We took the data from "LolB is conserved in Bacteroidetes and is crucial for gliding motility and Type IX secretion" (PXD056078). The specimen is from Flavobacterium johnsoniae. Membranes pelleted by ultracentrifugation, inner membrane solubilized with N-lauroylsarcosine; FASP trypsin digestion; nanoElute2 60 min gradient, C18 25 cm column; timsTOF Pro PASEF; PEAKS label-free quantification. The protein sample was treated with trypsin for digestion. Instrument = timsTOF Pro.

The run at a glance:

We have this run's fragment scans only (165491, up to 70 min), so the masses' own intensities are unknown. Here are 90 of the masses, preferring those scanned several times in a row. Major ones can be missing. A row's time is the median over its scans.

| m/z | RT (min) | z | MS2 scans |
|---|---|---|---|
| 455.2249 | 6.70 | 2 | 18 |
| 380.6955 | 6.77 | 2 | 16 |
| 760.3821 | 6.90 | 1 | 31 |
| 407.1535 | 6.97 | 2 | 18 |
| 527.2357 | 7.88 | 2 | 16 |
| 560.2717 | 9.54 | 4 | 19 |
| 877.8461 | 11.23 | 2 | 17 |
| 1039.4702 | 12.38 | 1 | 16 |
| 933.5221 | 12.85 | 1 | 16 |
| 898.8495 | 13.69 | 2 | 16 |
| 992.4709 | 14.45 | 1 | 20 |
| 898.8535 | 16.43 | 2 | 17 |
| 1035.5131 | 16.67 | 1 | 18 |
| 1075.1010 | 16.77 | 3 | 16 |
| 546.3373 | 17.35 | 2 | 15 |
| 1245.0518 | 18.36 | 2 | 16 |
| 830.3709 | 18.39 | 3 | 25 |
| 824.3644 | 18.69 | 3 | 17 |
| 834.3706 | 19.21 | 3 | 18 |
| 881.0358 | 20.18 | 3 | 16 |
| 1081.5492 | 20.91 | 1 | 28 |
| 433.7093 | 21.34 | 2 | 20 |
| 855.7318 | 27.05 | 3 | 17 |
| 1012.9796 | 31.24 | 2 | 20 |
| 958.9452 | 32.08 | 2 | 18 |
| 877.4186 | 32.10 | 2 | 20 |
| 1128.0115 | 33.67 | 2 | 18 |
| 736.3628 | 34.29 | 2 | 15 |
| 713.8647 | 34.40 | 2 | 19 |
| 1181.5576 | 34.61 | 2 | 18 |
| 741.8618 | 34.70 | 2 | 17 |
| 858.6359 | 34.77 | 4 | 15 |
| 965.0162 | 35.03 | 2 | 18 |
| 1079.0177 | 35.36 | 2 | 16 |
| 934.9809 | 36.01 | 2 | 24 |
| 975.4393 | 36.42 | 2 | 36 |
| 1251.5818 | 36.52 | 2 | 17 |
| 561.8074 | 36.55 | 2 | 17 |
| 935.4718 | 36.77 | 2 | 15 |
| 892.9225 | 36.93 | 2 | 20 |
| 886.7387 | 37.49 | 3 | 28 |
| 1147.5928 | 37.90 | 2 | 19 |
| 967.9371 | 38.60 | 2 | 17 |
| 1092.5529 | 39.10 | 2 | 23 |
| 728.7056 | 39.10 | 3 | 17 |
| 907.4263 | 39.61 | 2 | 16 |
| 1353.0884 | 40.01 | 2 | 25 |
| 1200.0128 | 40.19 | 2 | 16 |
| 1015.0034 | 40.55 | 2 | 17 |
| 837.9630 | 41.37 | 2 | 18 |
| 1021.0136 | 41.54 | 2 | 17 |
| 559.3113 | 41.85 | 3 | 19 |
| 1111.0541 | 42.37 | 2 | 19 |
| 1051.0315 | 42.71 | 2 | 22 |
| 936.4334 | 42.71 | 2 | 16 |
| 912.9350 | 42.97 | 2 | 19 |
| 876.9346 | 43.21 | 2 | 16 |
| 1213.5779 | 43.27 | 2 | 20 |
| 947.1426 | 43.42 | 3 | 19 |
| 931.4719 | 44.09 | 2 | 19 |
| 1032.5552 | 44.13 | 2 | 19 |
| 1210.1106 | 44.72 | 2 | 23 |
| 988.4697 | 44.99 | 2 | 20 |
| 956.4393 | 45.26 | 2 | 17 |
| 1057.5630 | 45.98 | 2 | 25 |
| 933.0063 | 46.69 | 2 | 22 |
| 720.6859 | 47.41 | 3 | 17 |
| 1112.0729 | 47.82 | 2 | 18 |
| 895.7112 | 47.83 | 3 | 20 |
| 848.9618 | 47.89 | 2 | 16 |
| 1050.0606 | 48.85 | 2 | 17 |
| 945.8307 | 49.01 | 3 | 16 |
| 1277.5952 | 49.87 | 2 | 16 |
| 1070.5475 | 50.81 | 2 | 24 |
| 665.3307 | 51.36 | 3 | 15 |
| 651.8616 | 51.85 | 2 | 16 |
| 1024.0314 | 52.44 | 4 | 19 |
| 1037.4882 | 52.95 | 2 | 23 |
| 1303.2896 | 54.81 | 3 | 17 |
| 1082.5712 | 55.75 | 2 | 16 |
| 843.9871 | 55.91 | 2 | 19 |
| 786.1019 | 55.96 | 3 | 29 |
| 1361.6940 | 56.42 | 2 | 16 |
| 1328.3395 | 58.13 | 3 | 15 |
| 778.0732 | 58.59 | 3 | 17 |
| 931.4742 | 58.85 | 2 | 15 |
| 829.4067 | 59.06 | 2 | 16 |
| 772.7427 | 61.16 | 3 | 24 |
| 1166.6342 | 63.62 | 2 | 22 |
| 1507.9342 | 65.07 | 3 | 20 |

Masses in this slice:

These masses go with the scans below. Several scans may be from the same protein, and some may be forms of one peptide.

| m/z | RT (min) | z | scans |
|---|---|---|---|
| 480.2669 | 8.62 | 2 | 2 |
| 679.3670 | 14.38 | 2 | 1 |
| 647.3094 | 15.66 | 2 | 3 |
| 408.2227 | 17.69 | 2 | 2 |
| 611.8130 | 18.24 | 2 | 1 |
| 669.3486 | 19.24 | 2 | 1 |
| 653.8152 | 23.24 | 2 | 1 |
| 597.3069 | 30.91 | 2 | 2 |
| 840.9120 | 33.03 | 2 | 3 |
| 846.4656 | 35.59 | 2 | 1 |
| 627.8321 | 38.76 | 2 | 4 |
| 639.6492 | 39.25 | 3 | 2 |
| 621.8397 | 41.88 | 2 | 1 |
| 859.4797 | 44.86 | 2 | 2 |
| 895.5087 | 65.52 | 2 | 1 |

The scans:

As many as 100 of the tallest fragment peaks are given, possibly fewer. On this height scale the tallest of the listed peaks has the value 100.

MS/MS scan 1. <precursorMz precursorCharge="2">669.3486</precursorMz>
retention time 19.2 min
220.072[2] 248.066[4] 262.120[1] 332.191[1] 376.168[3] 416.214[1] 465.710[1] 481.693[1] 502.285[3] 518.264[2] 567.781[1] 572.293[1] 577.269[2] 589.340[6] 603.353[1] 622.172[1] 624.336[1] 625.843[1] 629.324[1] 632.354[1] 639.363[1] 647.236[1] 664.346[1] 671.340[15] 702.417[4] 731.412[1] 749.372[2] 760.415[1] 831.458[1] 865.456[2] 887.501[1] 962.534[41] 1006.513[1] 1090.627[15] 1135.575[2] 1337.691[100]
Assigned peaks: 332.191 (y(3) +QGK) | 589.340 (y(6) +SGI) | 702.417 (y(7) +I) | 962.534 (y(9) +PY) | 1090.627 (y(10) +K) | 625.843 (y(11)(2+) +C(+57.02)) | 248.066 (b(2) +SC(+57.02)) | 376.168 (b(3) +K) | 749.372 (b(6) +PYI) | 1006.513 (b(9) +SGI) | 567.781 (b(10)(2+) +Q) | 572.293 (y(6)-NH3) | 220.072 (a(2)) | 1337.691 (prec) | 518.264 (int. PYISG)
Peptide call: SC(+57.02)KPYISGIQGK
ID confidence: confident, 99%
Source protein: Probable bifunctional phospholipid/glycerol acyltransferase and transporter (Fjoh_1078, A5FL02)

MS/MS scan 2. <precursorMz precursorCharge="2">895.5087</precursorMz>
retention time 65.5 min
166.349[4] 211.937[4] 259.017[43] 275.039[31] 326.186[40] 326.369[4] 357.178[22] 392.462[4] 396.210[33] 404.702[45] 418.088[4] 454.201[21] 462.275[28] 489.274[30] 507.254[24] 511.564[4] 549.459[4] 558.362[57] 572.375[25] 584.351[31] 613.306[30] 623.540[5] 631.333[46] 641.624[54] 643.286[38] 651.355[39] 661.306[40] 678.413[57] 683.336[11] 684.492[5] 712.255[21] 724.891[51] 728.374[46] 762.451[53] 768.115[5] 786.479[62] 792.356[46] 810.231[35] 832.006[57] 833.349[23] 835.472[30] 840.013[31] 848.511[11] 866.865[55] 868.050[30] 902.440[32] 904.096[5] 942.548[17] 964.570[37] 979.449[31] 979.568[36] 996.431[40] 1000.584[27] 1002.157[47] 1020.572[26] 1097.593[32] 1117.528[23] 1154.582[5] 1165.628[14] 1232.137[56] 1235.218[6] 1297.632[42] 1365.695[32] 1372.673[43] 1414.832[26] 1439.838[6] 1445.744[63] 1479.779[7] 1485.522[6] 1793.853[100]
Assigned peaks: 678.413 (y(6)) | 848.511 (y(8) +GI) | 1414.832 (y(13)) | 489.274 (b(4))
Peptide call: DFILQDPLGISFIALK
ID confidence: probable, 90%
Source protein: Probable bifunctional phospholipid/glycerol acyltransferase and transporter (Fjoh_1078, A5FL02)

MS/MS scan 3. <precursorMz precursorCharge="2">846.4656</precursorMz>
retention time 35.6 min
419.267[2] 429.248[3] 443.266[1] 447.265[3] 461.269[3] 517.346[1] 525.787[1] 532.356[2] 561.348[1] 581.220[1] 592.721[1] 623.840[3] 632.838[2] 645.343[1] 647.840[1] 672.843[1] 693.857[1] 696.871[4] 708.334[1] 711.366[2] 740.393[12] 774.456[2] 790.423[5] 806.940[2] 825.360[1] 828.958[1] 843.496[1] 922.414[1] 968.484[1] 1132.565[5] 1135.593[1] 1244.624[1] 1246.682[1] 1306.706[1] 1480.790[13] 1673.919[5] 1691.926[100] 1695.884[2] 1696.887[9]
Assigned peaks: 1132.565 (y(10)) | 696.871 (y(12)(2+) +FI) | 740.393 (y(13)(2+) +S) | 447.265 (b(4)) | 429.248 (b(4)-H2O) | 419.267 (a(4)) | 1691.926 (prec)
Peptide call: IVSFINDEEKLSVAK
ID confidence: probable, 90%
Source protein: Probable bifunctional phospholipid/glycerol acyltransferase and transporter (Fjoh_1078, A5FL02)

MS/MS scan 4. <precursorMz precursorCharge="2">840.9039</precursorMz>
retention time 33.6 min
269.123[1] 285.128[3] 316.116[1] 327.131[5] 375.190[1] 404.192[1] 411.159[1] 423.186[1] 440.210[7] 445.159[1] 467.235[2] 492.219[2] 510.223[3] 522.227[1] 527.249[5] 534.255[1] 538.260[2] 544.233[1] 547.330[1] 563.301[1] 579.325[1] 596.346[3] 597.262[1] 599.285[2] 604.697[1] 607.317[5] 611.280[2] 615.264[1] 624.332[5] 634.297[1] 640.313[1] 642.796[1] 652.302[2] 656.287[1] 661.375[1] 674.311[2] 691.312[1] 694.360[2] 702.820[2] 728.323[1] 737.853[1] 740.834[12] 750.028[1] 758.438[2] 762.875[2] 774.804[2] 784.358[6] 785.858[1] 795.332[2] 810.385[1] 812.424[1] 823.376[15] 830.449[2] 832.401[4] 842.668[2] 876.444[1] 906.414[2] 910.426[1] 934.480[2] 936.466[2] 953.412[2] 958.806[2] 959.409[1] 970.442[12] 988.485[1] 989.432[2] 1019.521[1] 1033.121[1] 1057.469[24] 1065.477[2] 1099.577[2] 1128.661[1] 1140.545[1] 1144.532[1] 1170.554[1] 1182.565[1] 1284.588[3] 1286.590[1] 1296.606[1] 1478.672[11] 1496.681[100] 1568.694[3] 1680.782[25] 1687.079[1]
Assigned peaks: 538.260 (y(4)) | 652.302 (y(5) +N) | 823.376 (y(7) +GN) | 970.442 (y(8) +F) | 1057.469 (y(9) +S) | 1170.554 (y(10) +L) | 1284.588 (y(11) +N) | 642.796 (y(11)(2+)) | 1496.681 (y(13) +PD) | 784.358 (y(14)(2+) +A) | 624.332 (b(6)) | 634.297 (y(5)-H2O) | 953.412 (y(8)-NH3) | 691.312 (y(12)-H2O(2+)) | 1478.672 (y(13)-H2O) | 607.317 (b(6)-NH3) | 832.401 (prec-NH3(2+)) | 1680.782 (prec) | 327.131 (int. PDN) | 440.210 (int. PDNL) | 674.311 (int. PDNLSF)
Peptide call: IAPDNLSFGNNYAER
ID confidence: confident, 99%
Source protein: Probable bifunctional phospholipid/glycerol acyltransferase and transporter (Fjoh_1078, A5FL02)

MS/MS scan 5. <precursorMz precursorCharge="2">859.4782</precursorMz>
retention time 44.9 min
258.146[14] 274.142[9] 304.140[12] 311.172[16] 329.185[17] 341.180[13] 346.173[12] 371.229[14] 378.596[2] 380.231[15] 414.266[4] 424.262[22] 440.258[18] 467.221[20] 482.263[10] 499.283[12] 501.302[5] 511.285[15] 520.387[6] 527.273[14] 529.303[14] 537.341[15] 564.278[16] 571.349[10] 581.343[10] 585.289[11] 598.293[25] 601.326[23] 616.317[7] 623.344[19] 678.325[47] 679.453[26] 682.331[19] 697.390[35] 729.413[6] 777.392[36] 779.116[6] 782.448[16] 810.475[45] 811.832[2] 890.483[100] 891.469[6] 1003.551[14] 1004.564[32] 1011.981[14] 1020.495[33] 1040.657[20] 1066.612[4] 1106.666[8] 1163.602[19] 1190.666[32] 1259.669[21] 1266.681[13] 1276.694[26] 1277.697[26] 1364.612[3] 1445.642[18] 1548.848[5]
Assigned peaks: 564.278 (y(5)) | 678.325 (y(6) +N) | 777.392 (y(7) +V) | 890.483 (y(8) +L) | 1003.551 (y(9) +I) | 1276.694 (y(12) +SSV) | 258.146 (b(3) +AVS) | 329.185 (b(4) +A) | 529.303 (b(6) +IS) | 1259.669 (y(12)-NH3) | 311.172 (b(4)-H2O) | 424.262 (b(5)-H2O) | 511.285 (b(6)-H2O) | 697.390 (b(8)-H2O) | 810.475 (b(9)-H2O) | 501.302 (a(6)) | 274.142 (int. SSV) | 371.229 (int. VSAI) | 1277.697 (y(12) isotope)
Peptide call: AVSAISSVILVNC(+57.02)SGLK
ID confidence: confident, 99%
Source protein: Probable bifunctional phospholipid/glycerol acyltransferase and transporter (Fjoh_1078, A5FL02)

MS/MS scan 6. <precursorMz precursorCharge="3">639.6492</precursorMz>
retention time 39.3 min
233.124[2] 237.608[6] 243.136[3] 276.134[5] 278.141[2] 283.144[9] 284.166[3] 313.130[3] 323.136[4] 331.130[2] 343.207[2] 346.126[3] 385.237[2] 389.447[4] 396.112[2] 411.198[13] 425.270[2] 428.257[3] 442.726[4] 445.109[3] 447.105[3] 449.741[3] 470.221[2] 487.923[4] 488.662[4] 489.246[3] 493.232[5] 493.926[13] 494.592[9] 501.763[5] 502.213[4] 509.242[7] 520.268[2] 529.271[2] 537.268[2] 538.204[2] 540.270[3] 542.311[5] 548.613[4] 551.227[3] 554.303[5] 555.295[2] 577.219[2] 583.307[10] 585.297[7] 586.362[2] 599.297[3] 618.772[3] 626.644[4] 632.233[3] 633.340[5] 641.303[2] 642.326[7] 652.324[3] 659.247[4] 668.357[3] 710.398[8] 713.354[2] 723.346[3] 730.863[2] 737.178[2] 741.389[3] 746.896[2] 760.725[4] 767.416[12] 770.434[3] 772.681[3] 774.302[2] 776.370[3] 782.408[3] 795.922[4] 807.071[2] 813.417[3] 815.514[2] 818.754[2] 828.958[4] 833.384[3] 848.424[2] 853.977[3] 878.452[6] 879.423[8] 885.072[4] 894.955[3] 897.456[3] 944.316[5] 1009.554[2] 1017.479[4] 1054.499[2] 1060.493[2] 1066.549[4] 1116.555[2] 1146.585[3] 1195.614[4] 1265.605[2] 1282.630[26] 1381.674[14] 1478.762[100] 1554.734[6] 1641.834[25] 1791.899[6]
Assigned peaks: 425.270 (y(3) +HLR) | 554.303 (y(4) +E) | 710.398 (y(6) +GV) | 767.416 (y(7) +G) | 1009.554 (y(9) +LE) | 1066.549 (y(10) +G) | 1195.614 (y(11) +E) | 1282.630 (y(12) +S) | 1478.762 (y(14) +PV) | 1641.834 (y(15) +Y) | 894.955 (y(16)(2+) +F) | 276.134 (b(3) +AGF) | 537.268 (y(4)-NH3) | 878.452 (y(8)-H2O) | 879.423 (y(8)-NH3) | 1265.605 (y(12)-NH3) | 833.384 (b(8)-H2O) | 243.136 (int. LE) | 583.307 (int. PVSEGL)
Peptide call: AGFYPVSEGLEGGVEHLR
ID confidence: probable, 90%
Source protein: Probable bifunctional phospholipid/glycerol acyltransferase and transporter (Fjoh_1078, A5FL02)

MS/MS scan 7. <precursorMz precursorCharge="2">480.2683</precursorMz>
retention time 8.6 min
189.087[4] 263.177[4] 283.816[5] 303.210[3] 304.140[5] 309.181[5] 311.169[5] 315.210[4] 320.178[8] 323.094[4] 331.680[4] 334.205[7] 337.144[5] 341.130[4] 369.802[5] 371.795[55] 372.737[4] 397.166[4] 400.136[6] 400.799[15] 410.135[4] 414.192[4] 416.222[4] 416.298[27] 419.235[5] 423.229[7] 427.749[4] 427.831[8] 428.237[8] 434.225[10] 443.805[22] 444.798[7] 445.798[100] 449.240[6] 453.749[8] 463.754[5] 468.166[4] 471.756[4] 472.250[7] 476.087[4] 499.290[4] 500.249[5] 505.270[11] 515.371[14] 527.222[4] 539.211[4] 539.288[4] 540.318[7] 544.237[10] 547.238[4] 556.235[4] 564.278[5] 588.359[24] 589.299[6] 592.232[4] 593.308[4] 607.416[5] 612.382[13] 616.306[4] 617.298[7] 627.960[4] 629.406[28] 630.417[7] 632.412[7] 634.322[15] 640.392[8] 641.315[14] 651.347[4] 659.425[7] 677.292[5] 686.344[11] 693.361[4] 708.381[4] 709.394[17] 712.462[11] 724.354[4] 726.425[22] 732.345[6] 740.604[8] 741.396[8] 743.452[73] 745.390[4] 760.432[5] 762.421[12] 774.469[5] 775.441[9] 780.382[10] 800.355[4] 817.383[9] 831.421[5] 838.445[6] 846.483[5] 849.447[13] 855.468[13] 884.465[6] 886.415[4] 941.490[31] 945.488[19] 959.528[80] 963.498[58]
Assigned peaks: 303.210 (y(2) +KR) | 416.298 (y(3) +I) | 515.371 (y(4) +V) | 629.406 (y(5) +N) | 315.210 (y(5)(2+)) | 743.452 (y(6) +N) | 544.237 (b(5)) | 612.382 (y(5)-NH3) | 726.425 (y(6)-NH3) | 855.468 (y(7)-NH3) | 427.749 (y(7)-H2O(2+)) | 428.237 (y(7)-NH3(2+)) | 189.087 (a(2)) | 471.756 (prec-NH3(2+)) | 959.528 (prec)
Peptide call: SENNVIKR
ID confidence: confident, 99%
Source protein: Probable bifunctional phospholipid/glycerol acyltransferase and transporter (Fjoh_1078, A5FL02)

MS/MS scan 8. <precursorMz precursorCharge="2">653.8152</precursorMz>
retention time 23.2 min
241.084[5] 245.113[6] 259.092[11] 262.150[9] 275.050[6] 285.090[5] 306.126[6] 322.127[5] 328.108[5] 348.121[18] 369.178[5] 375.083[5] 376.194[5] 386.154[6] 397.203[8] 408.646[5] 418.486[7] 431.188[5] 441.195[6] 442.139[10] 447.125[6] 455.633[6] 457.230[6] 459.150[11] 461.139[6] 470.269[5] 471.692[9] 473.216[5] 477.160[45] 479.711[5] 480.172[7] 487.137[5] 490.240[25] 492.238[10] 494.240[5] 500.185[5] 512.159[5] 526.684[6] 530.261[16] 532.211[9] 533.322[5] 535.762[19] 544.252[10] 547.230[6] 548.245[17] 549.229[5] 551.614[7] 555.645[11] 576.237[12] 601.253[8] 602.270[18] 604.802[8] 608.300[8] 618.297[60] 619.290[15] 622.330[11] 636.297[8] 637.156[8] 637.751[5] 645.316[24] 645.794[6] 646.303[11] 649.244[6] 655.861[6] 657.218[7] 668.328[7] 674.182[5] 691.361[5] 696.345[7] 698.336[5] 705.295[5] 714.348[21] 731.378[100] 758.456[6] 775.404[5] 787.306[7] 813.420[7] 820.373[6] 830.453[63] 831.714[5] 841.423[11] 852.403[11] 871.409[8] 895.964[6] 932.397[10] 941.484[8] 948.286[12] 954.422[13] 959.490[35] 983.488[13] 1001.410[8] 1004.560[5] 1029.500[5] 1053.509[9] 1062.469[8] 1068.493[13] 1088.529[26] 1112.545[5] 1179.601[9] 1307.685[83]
Assigned peaks: 262.150 (y(2) +SR) | 376.194 (y(3) +N) | 490.240 (y(4) +N) | 618.297 (y(5) +Q) | 731.378 (y(6) +L) | 830.453 (y(7) +V) | 959.490 (y(8) +E) | 1088.529 (y(9) +E) | 348.121 (b(3) +SME) | 477.160 (b(4) +E) | 576.237 (b(5) +V) | 473.216 (y(4)-NH3) | 714.348 (y(6)-NH3) | 813.420 (y(7)-NH3) | 941.484 (y(8)-H2O) | 535.762 (y(9)-H2O(2+)) | 459.150 (b(4)-H2O)
Peptide call: SMEEVLQNNSR
ID confidence: probable, 90%
Source protein: Probable bifunctional phospholipid/glycerol acyltransferase and transporter (Fjoh_1078, A5FL02)

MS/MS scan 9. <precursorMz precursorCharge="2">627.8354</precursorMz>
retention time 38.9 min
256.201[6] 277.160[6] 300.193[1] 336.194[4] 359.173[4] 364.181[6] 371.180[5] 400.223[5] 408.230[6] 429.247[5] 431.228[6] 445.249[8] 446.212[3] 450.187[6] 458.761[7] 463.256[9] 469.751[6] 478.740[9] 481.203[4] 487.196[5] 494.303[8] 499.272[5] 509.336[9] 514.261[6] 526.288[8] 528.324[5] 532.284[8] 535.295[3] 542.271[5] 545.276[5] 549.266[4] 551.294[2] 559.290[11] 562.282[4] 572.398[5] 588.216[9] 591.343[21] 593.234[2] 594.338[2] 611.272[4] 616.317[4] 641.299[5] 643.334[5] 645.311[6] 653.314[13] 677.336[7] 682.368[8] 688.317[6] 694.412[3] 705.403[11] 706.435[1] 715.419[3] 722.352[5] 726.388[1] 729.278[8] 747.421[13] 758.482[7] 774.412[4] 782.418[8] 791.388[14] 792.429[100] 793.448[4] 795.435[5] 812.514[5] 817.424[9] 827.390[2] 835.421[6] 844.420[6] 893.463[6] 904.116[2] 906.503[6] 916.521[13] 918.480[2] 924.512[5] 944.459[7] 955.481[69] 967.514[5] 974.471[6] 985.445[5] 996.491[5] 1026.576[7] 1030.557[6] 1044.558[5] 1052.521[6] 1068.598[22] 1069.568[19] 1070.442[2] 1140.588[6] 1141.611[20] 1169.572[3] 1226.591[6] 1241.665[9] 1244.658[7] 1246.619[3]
Assigned peaks: 494.303 (y(4)) | 591.343 (y(5) +P) | 705.403 (y(6) +N) | 792.429 (y(7) +S) | 955.481 (y(8) +Y) | 300.193 (b(3) +SVL) | 463.256 (b(4) +Y) | 774.412 (y(7)-H2O) | 445.249 (b(4)-H2O) | 532.284 (b(5)-H2O) | 359.173 (int. NPF)
Peptide call: SVLYSNPFISK
ID confidence: confident, 98%
Source protein: Probable bifunctional phospholipid/glycerol acyltransferase and transporter (Fjoh_1078, A5FL02)

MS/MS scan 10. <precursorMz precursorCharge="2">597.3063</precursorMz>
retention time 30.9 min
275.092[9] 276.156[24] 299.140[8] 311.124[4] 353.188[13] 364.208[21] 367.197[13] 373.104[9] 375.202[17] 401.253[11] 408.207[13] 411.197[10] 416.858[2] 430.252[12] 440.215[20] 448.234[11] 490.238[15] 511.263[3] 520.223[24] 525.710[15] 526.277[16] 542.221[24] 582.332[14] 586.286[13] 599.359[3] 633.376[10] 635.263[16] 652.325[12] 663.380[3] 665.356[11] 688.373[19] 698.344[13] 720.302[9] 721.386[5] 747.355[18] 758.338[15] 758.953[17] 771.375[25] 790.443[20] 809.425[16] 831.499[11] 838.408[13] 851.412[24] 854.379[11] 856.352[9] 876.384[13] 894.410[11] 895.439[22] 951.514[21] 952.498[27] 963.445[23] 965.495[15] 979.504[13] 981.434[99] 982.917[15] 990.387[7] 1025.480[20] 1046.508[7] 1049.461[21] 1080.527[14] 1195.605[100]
Assigned peaks: 276.156 (y(2) +EK) | 520.223 (y(4) +DE) | 747.355 (y(6) +IN) | 894.410 (y(7) +F) | 981.434 (y(8) +S) | 1080.527 (y(9) +V) | 963.445 (y(8)-H2O) | 375.202 (int. FIN)
Peptide call: IVSFINDEEK
ID confidence: confident, 99%
Source protein: Probable bifunctional phospholipid/glycerol acyltransferase and transporter (Fjoh_1078, A5FL02)

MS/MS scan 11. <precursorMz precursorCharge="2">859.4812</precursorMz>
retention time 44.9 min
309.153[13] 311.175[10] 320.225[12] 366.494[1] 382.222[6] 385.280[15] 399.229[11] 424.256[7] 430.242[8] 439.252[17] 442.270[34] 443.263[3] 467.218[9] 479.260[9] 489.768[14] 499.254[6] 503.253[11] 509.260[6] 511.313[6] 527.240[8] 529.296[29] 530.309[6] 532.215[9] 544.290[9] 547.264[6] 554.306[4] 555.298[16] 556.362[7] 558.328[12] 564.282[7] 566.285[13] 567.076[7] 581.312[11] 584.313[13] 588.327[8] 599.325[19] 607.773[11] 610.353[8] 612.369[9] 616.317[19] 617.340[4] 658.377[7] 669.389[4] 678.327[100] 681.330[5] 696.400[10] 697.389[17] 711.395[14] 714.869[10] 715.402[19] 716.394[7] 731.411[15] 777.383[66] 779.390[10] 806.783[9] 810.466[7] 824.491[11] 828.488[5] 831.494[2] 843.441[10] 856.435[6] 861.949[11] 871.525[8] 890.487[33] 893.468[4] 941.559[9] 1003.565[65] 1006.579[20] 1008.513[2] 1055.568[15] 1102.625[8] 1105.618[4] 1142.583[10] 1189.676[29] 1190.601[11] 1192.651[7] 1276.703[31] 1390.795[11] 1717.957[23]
The same precursor as scan 5 and at about the same time. Shared peaks include scan 5's b(6), y(5), y(6), y(7), y(8), y(9) and y(12).
Assigned peaks: 564.282 (y(5)) | 678.327 (y(6) +N) | 777.383 (y(7) +V) | 890.487 (y(8) +L) | 1003.565 (y(9) +I) | 1102.625 (y(10) +V) | 1189.676 (y(11) +S) | 1276.703 (y(12) +S) | 442.270 (b(5)) | 529.296 (b(6) +S) | 715.402 (b(8) +SV) | 828.488 (b(9) +I) | 941.559 (b(10) +L) | 547.264 (y(5)-NH3) | 311.175 (b(4)-H2O) | 424.256 (b(5)-H2O) | 697.389 (b(8)-H2O) | 810.466 (b(9)-H2O) | 1717.957 (prec)
Peptide call: AVSAISSVILVNC(+57.02)SGLK
ID confidence: confident, 99%
Source protein: Probable bifunctional phospholipid/glycerol acyltransferase and transporter (Fjoh_1078, A5FL02)

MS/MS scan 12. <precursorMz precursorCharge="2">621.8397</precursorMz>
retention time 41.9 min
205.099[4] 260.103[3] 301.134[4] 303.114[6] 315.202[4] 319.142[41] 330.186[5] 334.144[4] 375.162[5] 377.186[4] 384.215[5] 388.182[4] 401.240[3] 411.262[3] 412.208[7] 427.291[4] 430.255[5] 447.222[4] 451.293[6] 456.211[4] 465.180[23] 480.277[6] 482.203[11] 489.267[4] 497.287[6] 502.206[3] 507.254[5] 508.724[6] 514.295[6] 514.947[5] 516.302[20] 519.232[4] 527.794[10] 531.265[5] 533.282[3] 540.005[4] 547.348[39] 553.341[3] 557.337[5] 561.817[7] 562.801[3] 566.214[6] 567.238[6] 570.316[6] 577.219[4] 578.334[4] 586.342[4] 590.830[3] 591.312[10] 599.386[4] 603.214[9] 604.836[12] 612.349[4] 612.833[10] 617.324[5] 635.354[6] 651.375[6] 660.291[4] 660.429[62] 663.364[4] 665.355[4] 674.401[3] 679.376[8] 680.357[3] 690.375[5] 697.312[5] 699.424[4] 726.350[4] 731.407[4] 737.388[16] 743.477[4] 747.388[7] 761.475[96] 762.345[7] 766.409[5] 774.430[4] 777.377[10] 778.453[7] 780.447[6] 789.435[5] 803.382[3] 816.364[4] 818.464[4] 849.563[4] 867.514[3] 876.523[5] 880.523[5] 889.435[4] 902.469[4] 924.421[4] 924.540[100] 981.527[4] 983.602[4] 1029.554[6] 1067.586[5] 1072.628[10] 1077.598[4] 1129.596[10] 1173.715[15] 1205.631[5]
Assigned peaks: 547.348 (y(5)) | 660.429 (y(6) +I) | 761.475 (y(7) +T) | 924.540 (y(8) +Y) | 319.142 (b(3) +NGF) | 482.203 (b(4) +Y) | 527.794 (y(9)-NH3(2+)) | 465.180 (b(4)-NH3) | 612.833 (prec-H2O(2+)) | 205.099 (int. GF) | 401.240 (int. STLV)
Peptide call: NGFYTISTLVK
ID confidence: probable, 90%
Source protein: Probable bifunctional phospholipid/glycerol acyltransferase and transporter (Fjoh_1078, A5FL02)

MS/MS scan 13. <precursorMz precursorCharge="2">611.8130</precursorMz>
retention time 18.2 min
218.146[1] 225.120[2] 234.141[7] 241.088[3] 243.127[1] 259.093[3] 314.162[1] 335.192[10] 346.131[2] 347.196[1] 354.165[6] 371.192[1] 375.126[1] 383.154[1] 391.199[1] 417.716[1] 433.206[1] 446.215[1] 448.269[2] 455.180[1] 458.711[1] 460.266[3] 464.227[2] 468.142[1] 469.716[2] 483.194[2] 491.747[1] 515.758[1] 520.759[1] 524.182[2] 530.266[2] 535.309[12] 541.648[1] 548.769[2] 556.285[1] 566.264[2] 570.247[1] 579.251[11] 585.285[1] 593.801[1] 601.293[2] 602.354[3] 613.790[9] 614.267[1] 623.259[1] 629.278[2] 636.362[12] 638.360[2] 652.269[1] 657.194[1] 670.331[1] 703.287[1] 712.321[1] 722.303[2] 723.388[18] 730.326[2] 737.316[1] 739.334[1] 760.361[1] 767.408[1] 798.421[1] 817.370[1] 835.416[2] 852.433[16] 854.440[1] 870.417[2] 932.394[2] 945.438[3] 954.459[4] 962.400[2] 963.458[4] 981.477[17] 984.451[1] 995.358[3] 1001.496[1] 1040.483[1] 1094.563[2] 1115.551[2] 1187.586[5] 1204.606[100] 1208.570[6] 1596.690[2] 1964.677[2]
Assigned peaks: 234.141 (y(2) +SK) | 335.192 (y(3) +T) | 448.269 (y(4) +L) | 535.309 (y(5) +S) | 636.362 (y(6) +T) | 723.388 (y(7) +S) | 852.433 (y(8) +E) | 981.477 (y(9) +E) | 1094.563 (y(10) +L) | 371.192 (b(3) +QLE) | 835.416 (y(8)-NH3) | 417.716 (y(8)-H2O(2+)) | 963.458 (y(9)-H2O) | 225.120 (b(2)-NH3) | 354.165 (b(3)-NH3) | 570.247 (b(5)-NH3) | 870.417 (b(8)-H2O)
Peptide call: QLEESTSLTSK
ID confidence: confident, 99%
Source protein: Probable bifunctional phospholipid/glycerol acyltransferase and transporter (Fjoh_1078, A5FL02)

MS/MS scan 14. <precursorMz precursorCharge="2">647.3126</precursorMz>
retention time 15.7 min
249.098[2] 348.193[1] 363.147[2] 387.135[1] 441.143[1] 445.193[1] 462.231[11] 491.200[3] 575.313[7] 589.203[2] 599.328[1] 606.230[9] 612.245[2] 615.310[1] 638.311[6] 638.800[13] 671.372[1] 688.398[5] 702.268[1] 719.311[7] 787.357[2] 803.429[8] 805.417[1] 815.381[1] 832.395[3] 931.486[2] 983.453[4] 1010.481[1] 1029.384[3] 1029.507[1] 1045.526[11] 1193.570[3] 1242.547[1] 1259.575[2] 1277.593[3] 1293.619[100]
Assigned peaks: 348.193 (y(3) +NSK) | 462.231 (y(4) +N) | 931.486 (y(8)) | 832.395 (b(7)) | 615.310 (prec-CH4SO(2+)) | 638.311 (prec-H2O(2+)) | 638.800 (prec-NH3(2+)) | 1293.619 (prec)
Peptide call: SM(+15.99)QEVLQNNSK
ID confidence: unlikely, 25%
Source protein: a variant or close relative of Probable bifunctional phospholipid/glycerol acyltransferase and transporter (Fjoh_1078, A5FL02), if the peptide is right

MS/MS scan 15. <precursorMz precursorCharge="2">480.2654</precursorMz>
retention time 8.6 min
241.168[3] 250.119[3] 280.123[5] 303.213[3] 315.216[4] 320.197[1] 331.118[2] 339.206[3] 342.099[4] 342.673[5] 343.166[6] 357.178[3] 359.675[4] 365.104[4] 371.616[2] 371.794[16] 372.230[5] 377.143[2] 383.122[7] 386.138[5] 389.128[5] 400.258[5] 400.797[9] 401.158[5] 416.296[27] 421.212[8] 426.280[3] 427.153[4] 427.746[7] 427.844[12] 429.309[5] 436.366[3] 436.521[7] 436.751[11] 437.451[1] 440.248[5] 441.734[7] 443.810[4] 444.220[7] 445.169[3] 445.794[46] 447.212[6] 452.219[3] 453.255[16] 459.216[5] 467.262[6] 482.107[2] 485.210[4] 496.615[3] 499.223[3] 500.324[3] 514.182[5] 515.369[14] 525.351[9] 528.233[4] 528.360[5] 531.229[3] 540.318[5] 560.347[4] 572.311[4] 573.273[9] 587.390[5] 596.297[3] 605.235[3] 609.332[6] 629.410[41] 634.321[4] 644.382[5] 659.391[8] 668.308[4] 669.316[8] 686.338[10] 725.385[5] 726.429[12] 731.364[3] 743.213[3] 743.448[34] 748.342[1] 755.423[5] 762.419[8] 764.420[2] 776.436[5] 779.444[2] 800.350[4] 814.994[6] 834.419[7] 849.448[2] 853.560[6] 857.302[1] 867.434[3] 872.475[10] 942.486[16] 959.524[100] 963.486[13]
Same precursor as scan 7 and at about the same time. Recurring here: that scan's y(2), y(3), y(4), y(5) and y(6).
Assigned peaks: 303.213 (y(2) +KR) | 416.296 (y(3) +I) | 515.369 (y(4) +V) | 629.410 (y(5) +N) | 743.448 (y(6) +N) | 372.230 (y(6)(2+)) | 436.751 (y(7)(2+) +E) | 445.169 (b(4)) | 726.429 (y(6)-NH3) | 427.746 (y(7)-H2O(2+)) | 427.153 (b(4)-H2O) | 959.524 (prec)
Peptide call: SENNVIKR
ID confidence: confident, 99%
Source protein: Probable bifunctional phospholipid/glycerol acyltransferase and transporter (Fjoh_1078, A5FL02)

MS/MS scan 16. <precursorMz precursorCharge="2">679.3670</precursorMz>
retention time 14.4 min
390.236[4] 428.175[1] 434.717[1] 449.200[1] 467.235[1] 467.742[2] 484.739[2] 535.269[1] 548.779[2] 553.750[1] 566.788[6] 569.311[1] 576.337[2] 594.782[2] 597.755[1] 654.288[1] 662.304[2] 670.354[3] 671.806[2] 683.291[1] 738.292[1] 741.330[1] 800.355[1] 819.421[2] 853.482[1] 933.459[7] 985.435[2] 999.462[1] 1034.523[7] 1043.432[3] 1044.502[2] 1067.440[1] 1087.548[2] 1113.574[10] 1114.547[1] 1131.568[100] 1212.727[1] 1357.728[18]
Assigned peaks: 390.236 (y(4)) | 819.421 (y(8)) | 933.459 (y(9) +N) | 467.235 (y(9)(2+)) | 1034.523 (y(10) +T) | 1131.568 (y(11) +P) | 853.482 (b(8)) | 1113.574 (y(11)-H2O) | 1114.547 (y(11)-NH3) | 670.354 (prec-H2O(2+)) | 1357.728 (prec)
Peptide call: LIPTNDKADATAK
ID confidence: confident, 99%
Source protein: Probable bifunctional phospholipid/glycerol acyltransferase and transporter (Fjoh_1078, A5FL02)

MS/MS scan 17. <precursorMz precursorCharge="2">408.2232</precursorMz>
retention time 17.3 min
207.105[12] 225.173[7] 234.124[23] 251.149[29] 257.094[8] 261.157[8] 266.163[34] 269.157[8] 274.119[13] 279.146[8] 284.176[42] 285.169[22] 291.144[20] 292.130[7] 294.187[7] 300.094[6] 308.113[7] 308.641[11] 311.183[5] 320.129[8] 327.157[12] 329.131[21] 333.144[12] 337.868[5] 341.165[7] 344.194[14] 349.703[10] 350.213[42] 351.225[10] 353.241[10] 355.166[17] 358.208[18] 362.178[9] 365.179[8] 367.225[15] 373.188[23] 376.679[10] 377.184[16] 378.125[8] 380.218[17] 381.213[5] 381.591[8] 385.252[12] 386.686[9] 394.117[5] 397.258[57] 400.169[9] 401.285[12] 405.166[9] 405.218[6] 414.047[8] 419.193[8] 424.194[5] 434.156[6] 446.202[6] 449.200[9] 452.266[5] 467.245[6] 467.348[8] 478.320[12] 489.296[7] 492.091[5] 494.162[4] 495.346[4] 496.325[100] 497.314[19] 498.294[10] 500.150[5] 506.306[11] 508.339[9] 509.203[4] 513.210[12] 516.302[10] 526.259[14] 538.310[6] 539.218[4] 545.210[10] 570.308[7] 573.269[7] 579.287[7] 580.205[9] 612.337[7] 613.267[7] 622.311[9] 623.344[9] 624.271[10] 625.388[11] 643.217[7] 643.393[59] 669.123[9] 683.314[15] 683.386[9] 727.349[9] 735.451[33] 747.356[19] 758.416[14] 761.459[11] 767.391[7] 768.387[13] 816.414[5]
Assigned peaks: 284.176 (y(2) +HK) | 397.258 (y(3) +I) | 496.325 (y(4) +V) | 643.393 (y(5) +F) | 758.416 (y(6) +D) | 320.129 (b(3) +GDF) | 419.193 (b(4) +V) | 266.163 (y(2)-H2O) | 292.130 (a(3))
Peptide call: GDFVIHK
ID confidence: confident, 99%
Source protein: Probable bifunctional phospholipid/glycerol acyltransferase and transporter (Fjoh_1078, A5FL02)

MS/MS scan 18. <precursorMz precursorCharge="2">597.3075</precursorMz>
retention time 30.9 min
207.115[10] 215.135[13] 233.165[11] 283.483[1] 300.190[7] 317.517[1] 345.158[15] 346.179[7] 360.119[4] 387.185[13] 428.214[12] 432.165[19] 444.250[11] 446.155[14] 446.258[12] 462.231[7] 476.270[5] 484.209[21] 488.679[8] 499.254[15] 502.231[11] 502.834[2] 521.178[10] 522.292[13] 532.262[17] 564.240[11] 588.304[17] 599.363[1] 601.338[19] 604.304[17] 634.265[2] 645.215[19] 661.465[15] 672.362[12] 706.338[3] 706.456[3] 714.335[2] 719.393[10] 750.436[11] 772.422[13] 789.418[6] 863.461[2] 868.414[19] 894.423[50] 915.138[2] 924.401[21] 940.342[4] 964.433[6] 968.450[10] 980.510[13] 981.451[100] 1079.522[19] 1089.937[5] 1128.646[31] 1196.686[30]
Assigned peaks: 634.265 (y(5)) | 894.423 (y(7) +FI) | 981.451 (y(8) +S) | 300.190 (b(3) +IVS) | 789.418 (b(7)) | 387.185 (y(3)-H2O) | 964.433 (y(8)-NH3) | 588.304 (prec-H2O(2+)) | 462.231 (int. SFIN)
Peptide call: IVSFINDEEK
ID confidence: probable, 90%
Source protein: Probable bifunctional phospholipid/glycerol acyltransferase and transporter (Fjoh_1078, A5FL02)

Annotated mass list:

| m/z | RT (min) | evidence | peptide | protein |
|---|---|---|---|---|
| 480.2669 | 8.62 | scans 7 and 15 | SENNVIKR | Probable bifunctional phospholipid/glycerol acyltransferase and transporter (A5FL02) |
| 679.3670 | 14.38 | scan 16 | LIPTNDKADATAK | Probable bifunctional phospholipid/glycerol acyltransferase and transporter (A5FL02) |
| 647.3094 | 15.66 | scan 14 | SM(+15.99)QEVLQNNSK (only a guess) | a variant or close relative of Probable bifunctional phospholipid/glycerol acyltransferase and transporter (A5FL02), if the peptide is right |
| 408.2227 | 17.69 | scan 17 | GDFVIHK | Probable bifunctional phospholipid/glycerol acyltransferase and transporter (A5FL02) |
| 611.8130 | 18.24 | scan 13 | QLEESTSLTSK | Probable bifunctional phospholipid/glycerol acyltransferase and transporter (A5FL02) |
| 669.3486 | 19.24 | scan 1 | SC(+57.02)KPYISGIQGK | Probable bifunctional phospholipid/glycerol acyltransferase and transporter (A5FL02) |
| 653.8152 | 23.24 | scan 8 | SMEEVLQNNSR | Probable bifunctional phospholipid/glycerol acyltransferase and transporter (A5FL02) |
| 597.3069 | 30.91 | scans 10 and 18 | IVSFINDEEK | Probable bifunctional phospholipid/glycerol acyltransferase and transporter (A5FL02) |
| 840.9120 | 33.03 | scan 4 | IAPDNLSFGNNYAER | Probable bifunctional phospholipid/glycerol acyltransferase and transporter (A5FL02) |
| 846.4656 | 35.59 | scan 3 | IVSFINDEEKLSVAK | Probable bifunctional phospholipid/glycerol acyltransferase and transporter (A5FL02) |
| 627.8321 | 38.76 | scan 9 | SVLYSNPFISK | Probable bifunctional phospholipid/glycerol acyltransferase and transporter (A5FL02) |
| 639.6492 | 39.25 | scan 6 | AGFYPVSEGLEGGVEHLR | Probable bifunctional phospholipid/glycerol acyltransferase and transporter (A5FL02) |
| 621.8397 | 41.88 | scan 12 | NGFYTISTLVK | Probable bifunctional phospholipid/glycerol acyltransferase and transporter (A5FL02) |
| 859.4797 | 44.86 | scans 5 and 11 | AVSAISSVILVNC(+57.02)SGLK | Probable bifunctional phospholipid/glycerol acyltransferase and transporter (A5FL02) |
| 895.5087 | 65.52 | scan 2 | DFILQDPLGISFIALK | Probable bifunctional phospholipid/glycerol acyltransferase and transporter (A5FL02) |

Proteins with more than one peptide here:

- Scans 1, 2, 3, 4, 5, 6, 7, 8, 9, 10, 11, 12, 13, 15, 16, 17 and 18: 14 peptides of Probable bifunctional phospholipid/glycerol acyltransferase and transporter (Fjoh_1078, A5FL02). These scans cover residues 46-58, 98-109, 168-183, 478-488, 498-508, 610-620, 870-880, 937-954, 972-979, 1010-1016, 1027-1041, 1132-1146 and 1187-1203 of its 1226 residues. Scan 14 may belong here too.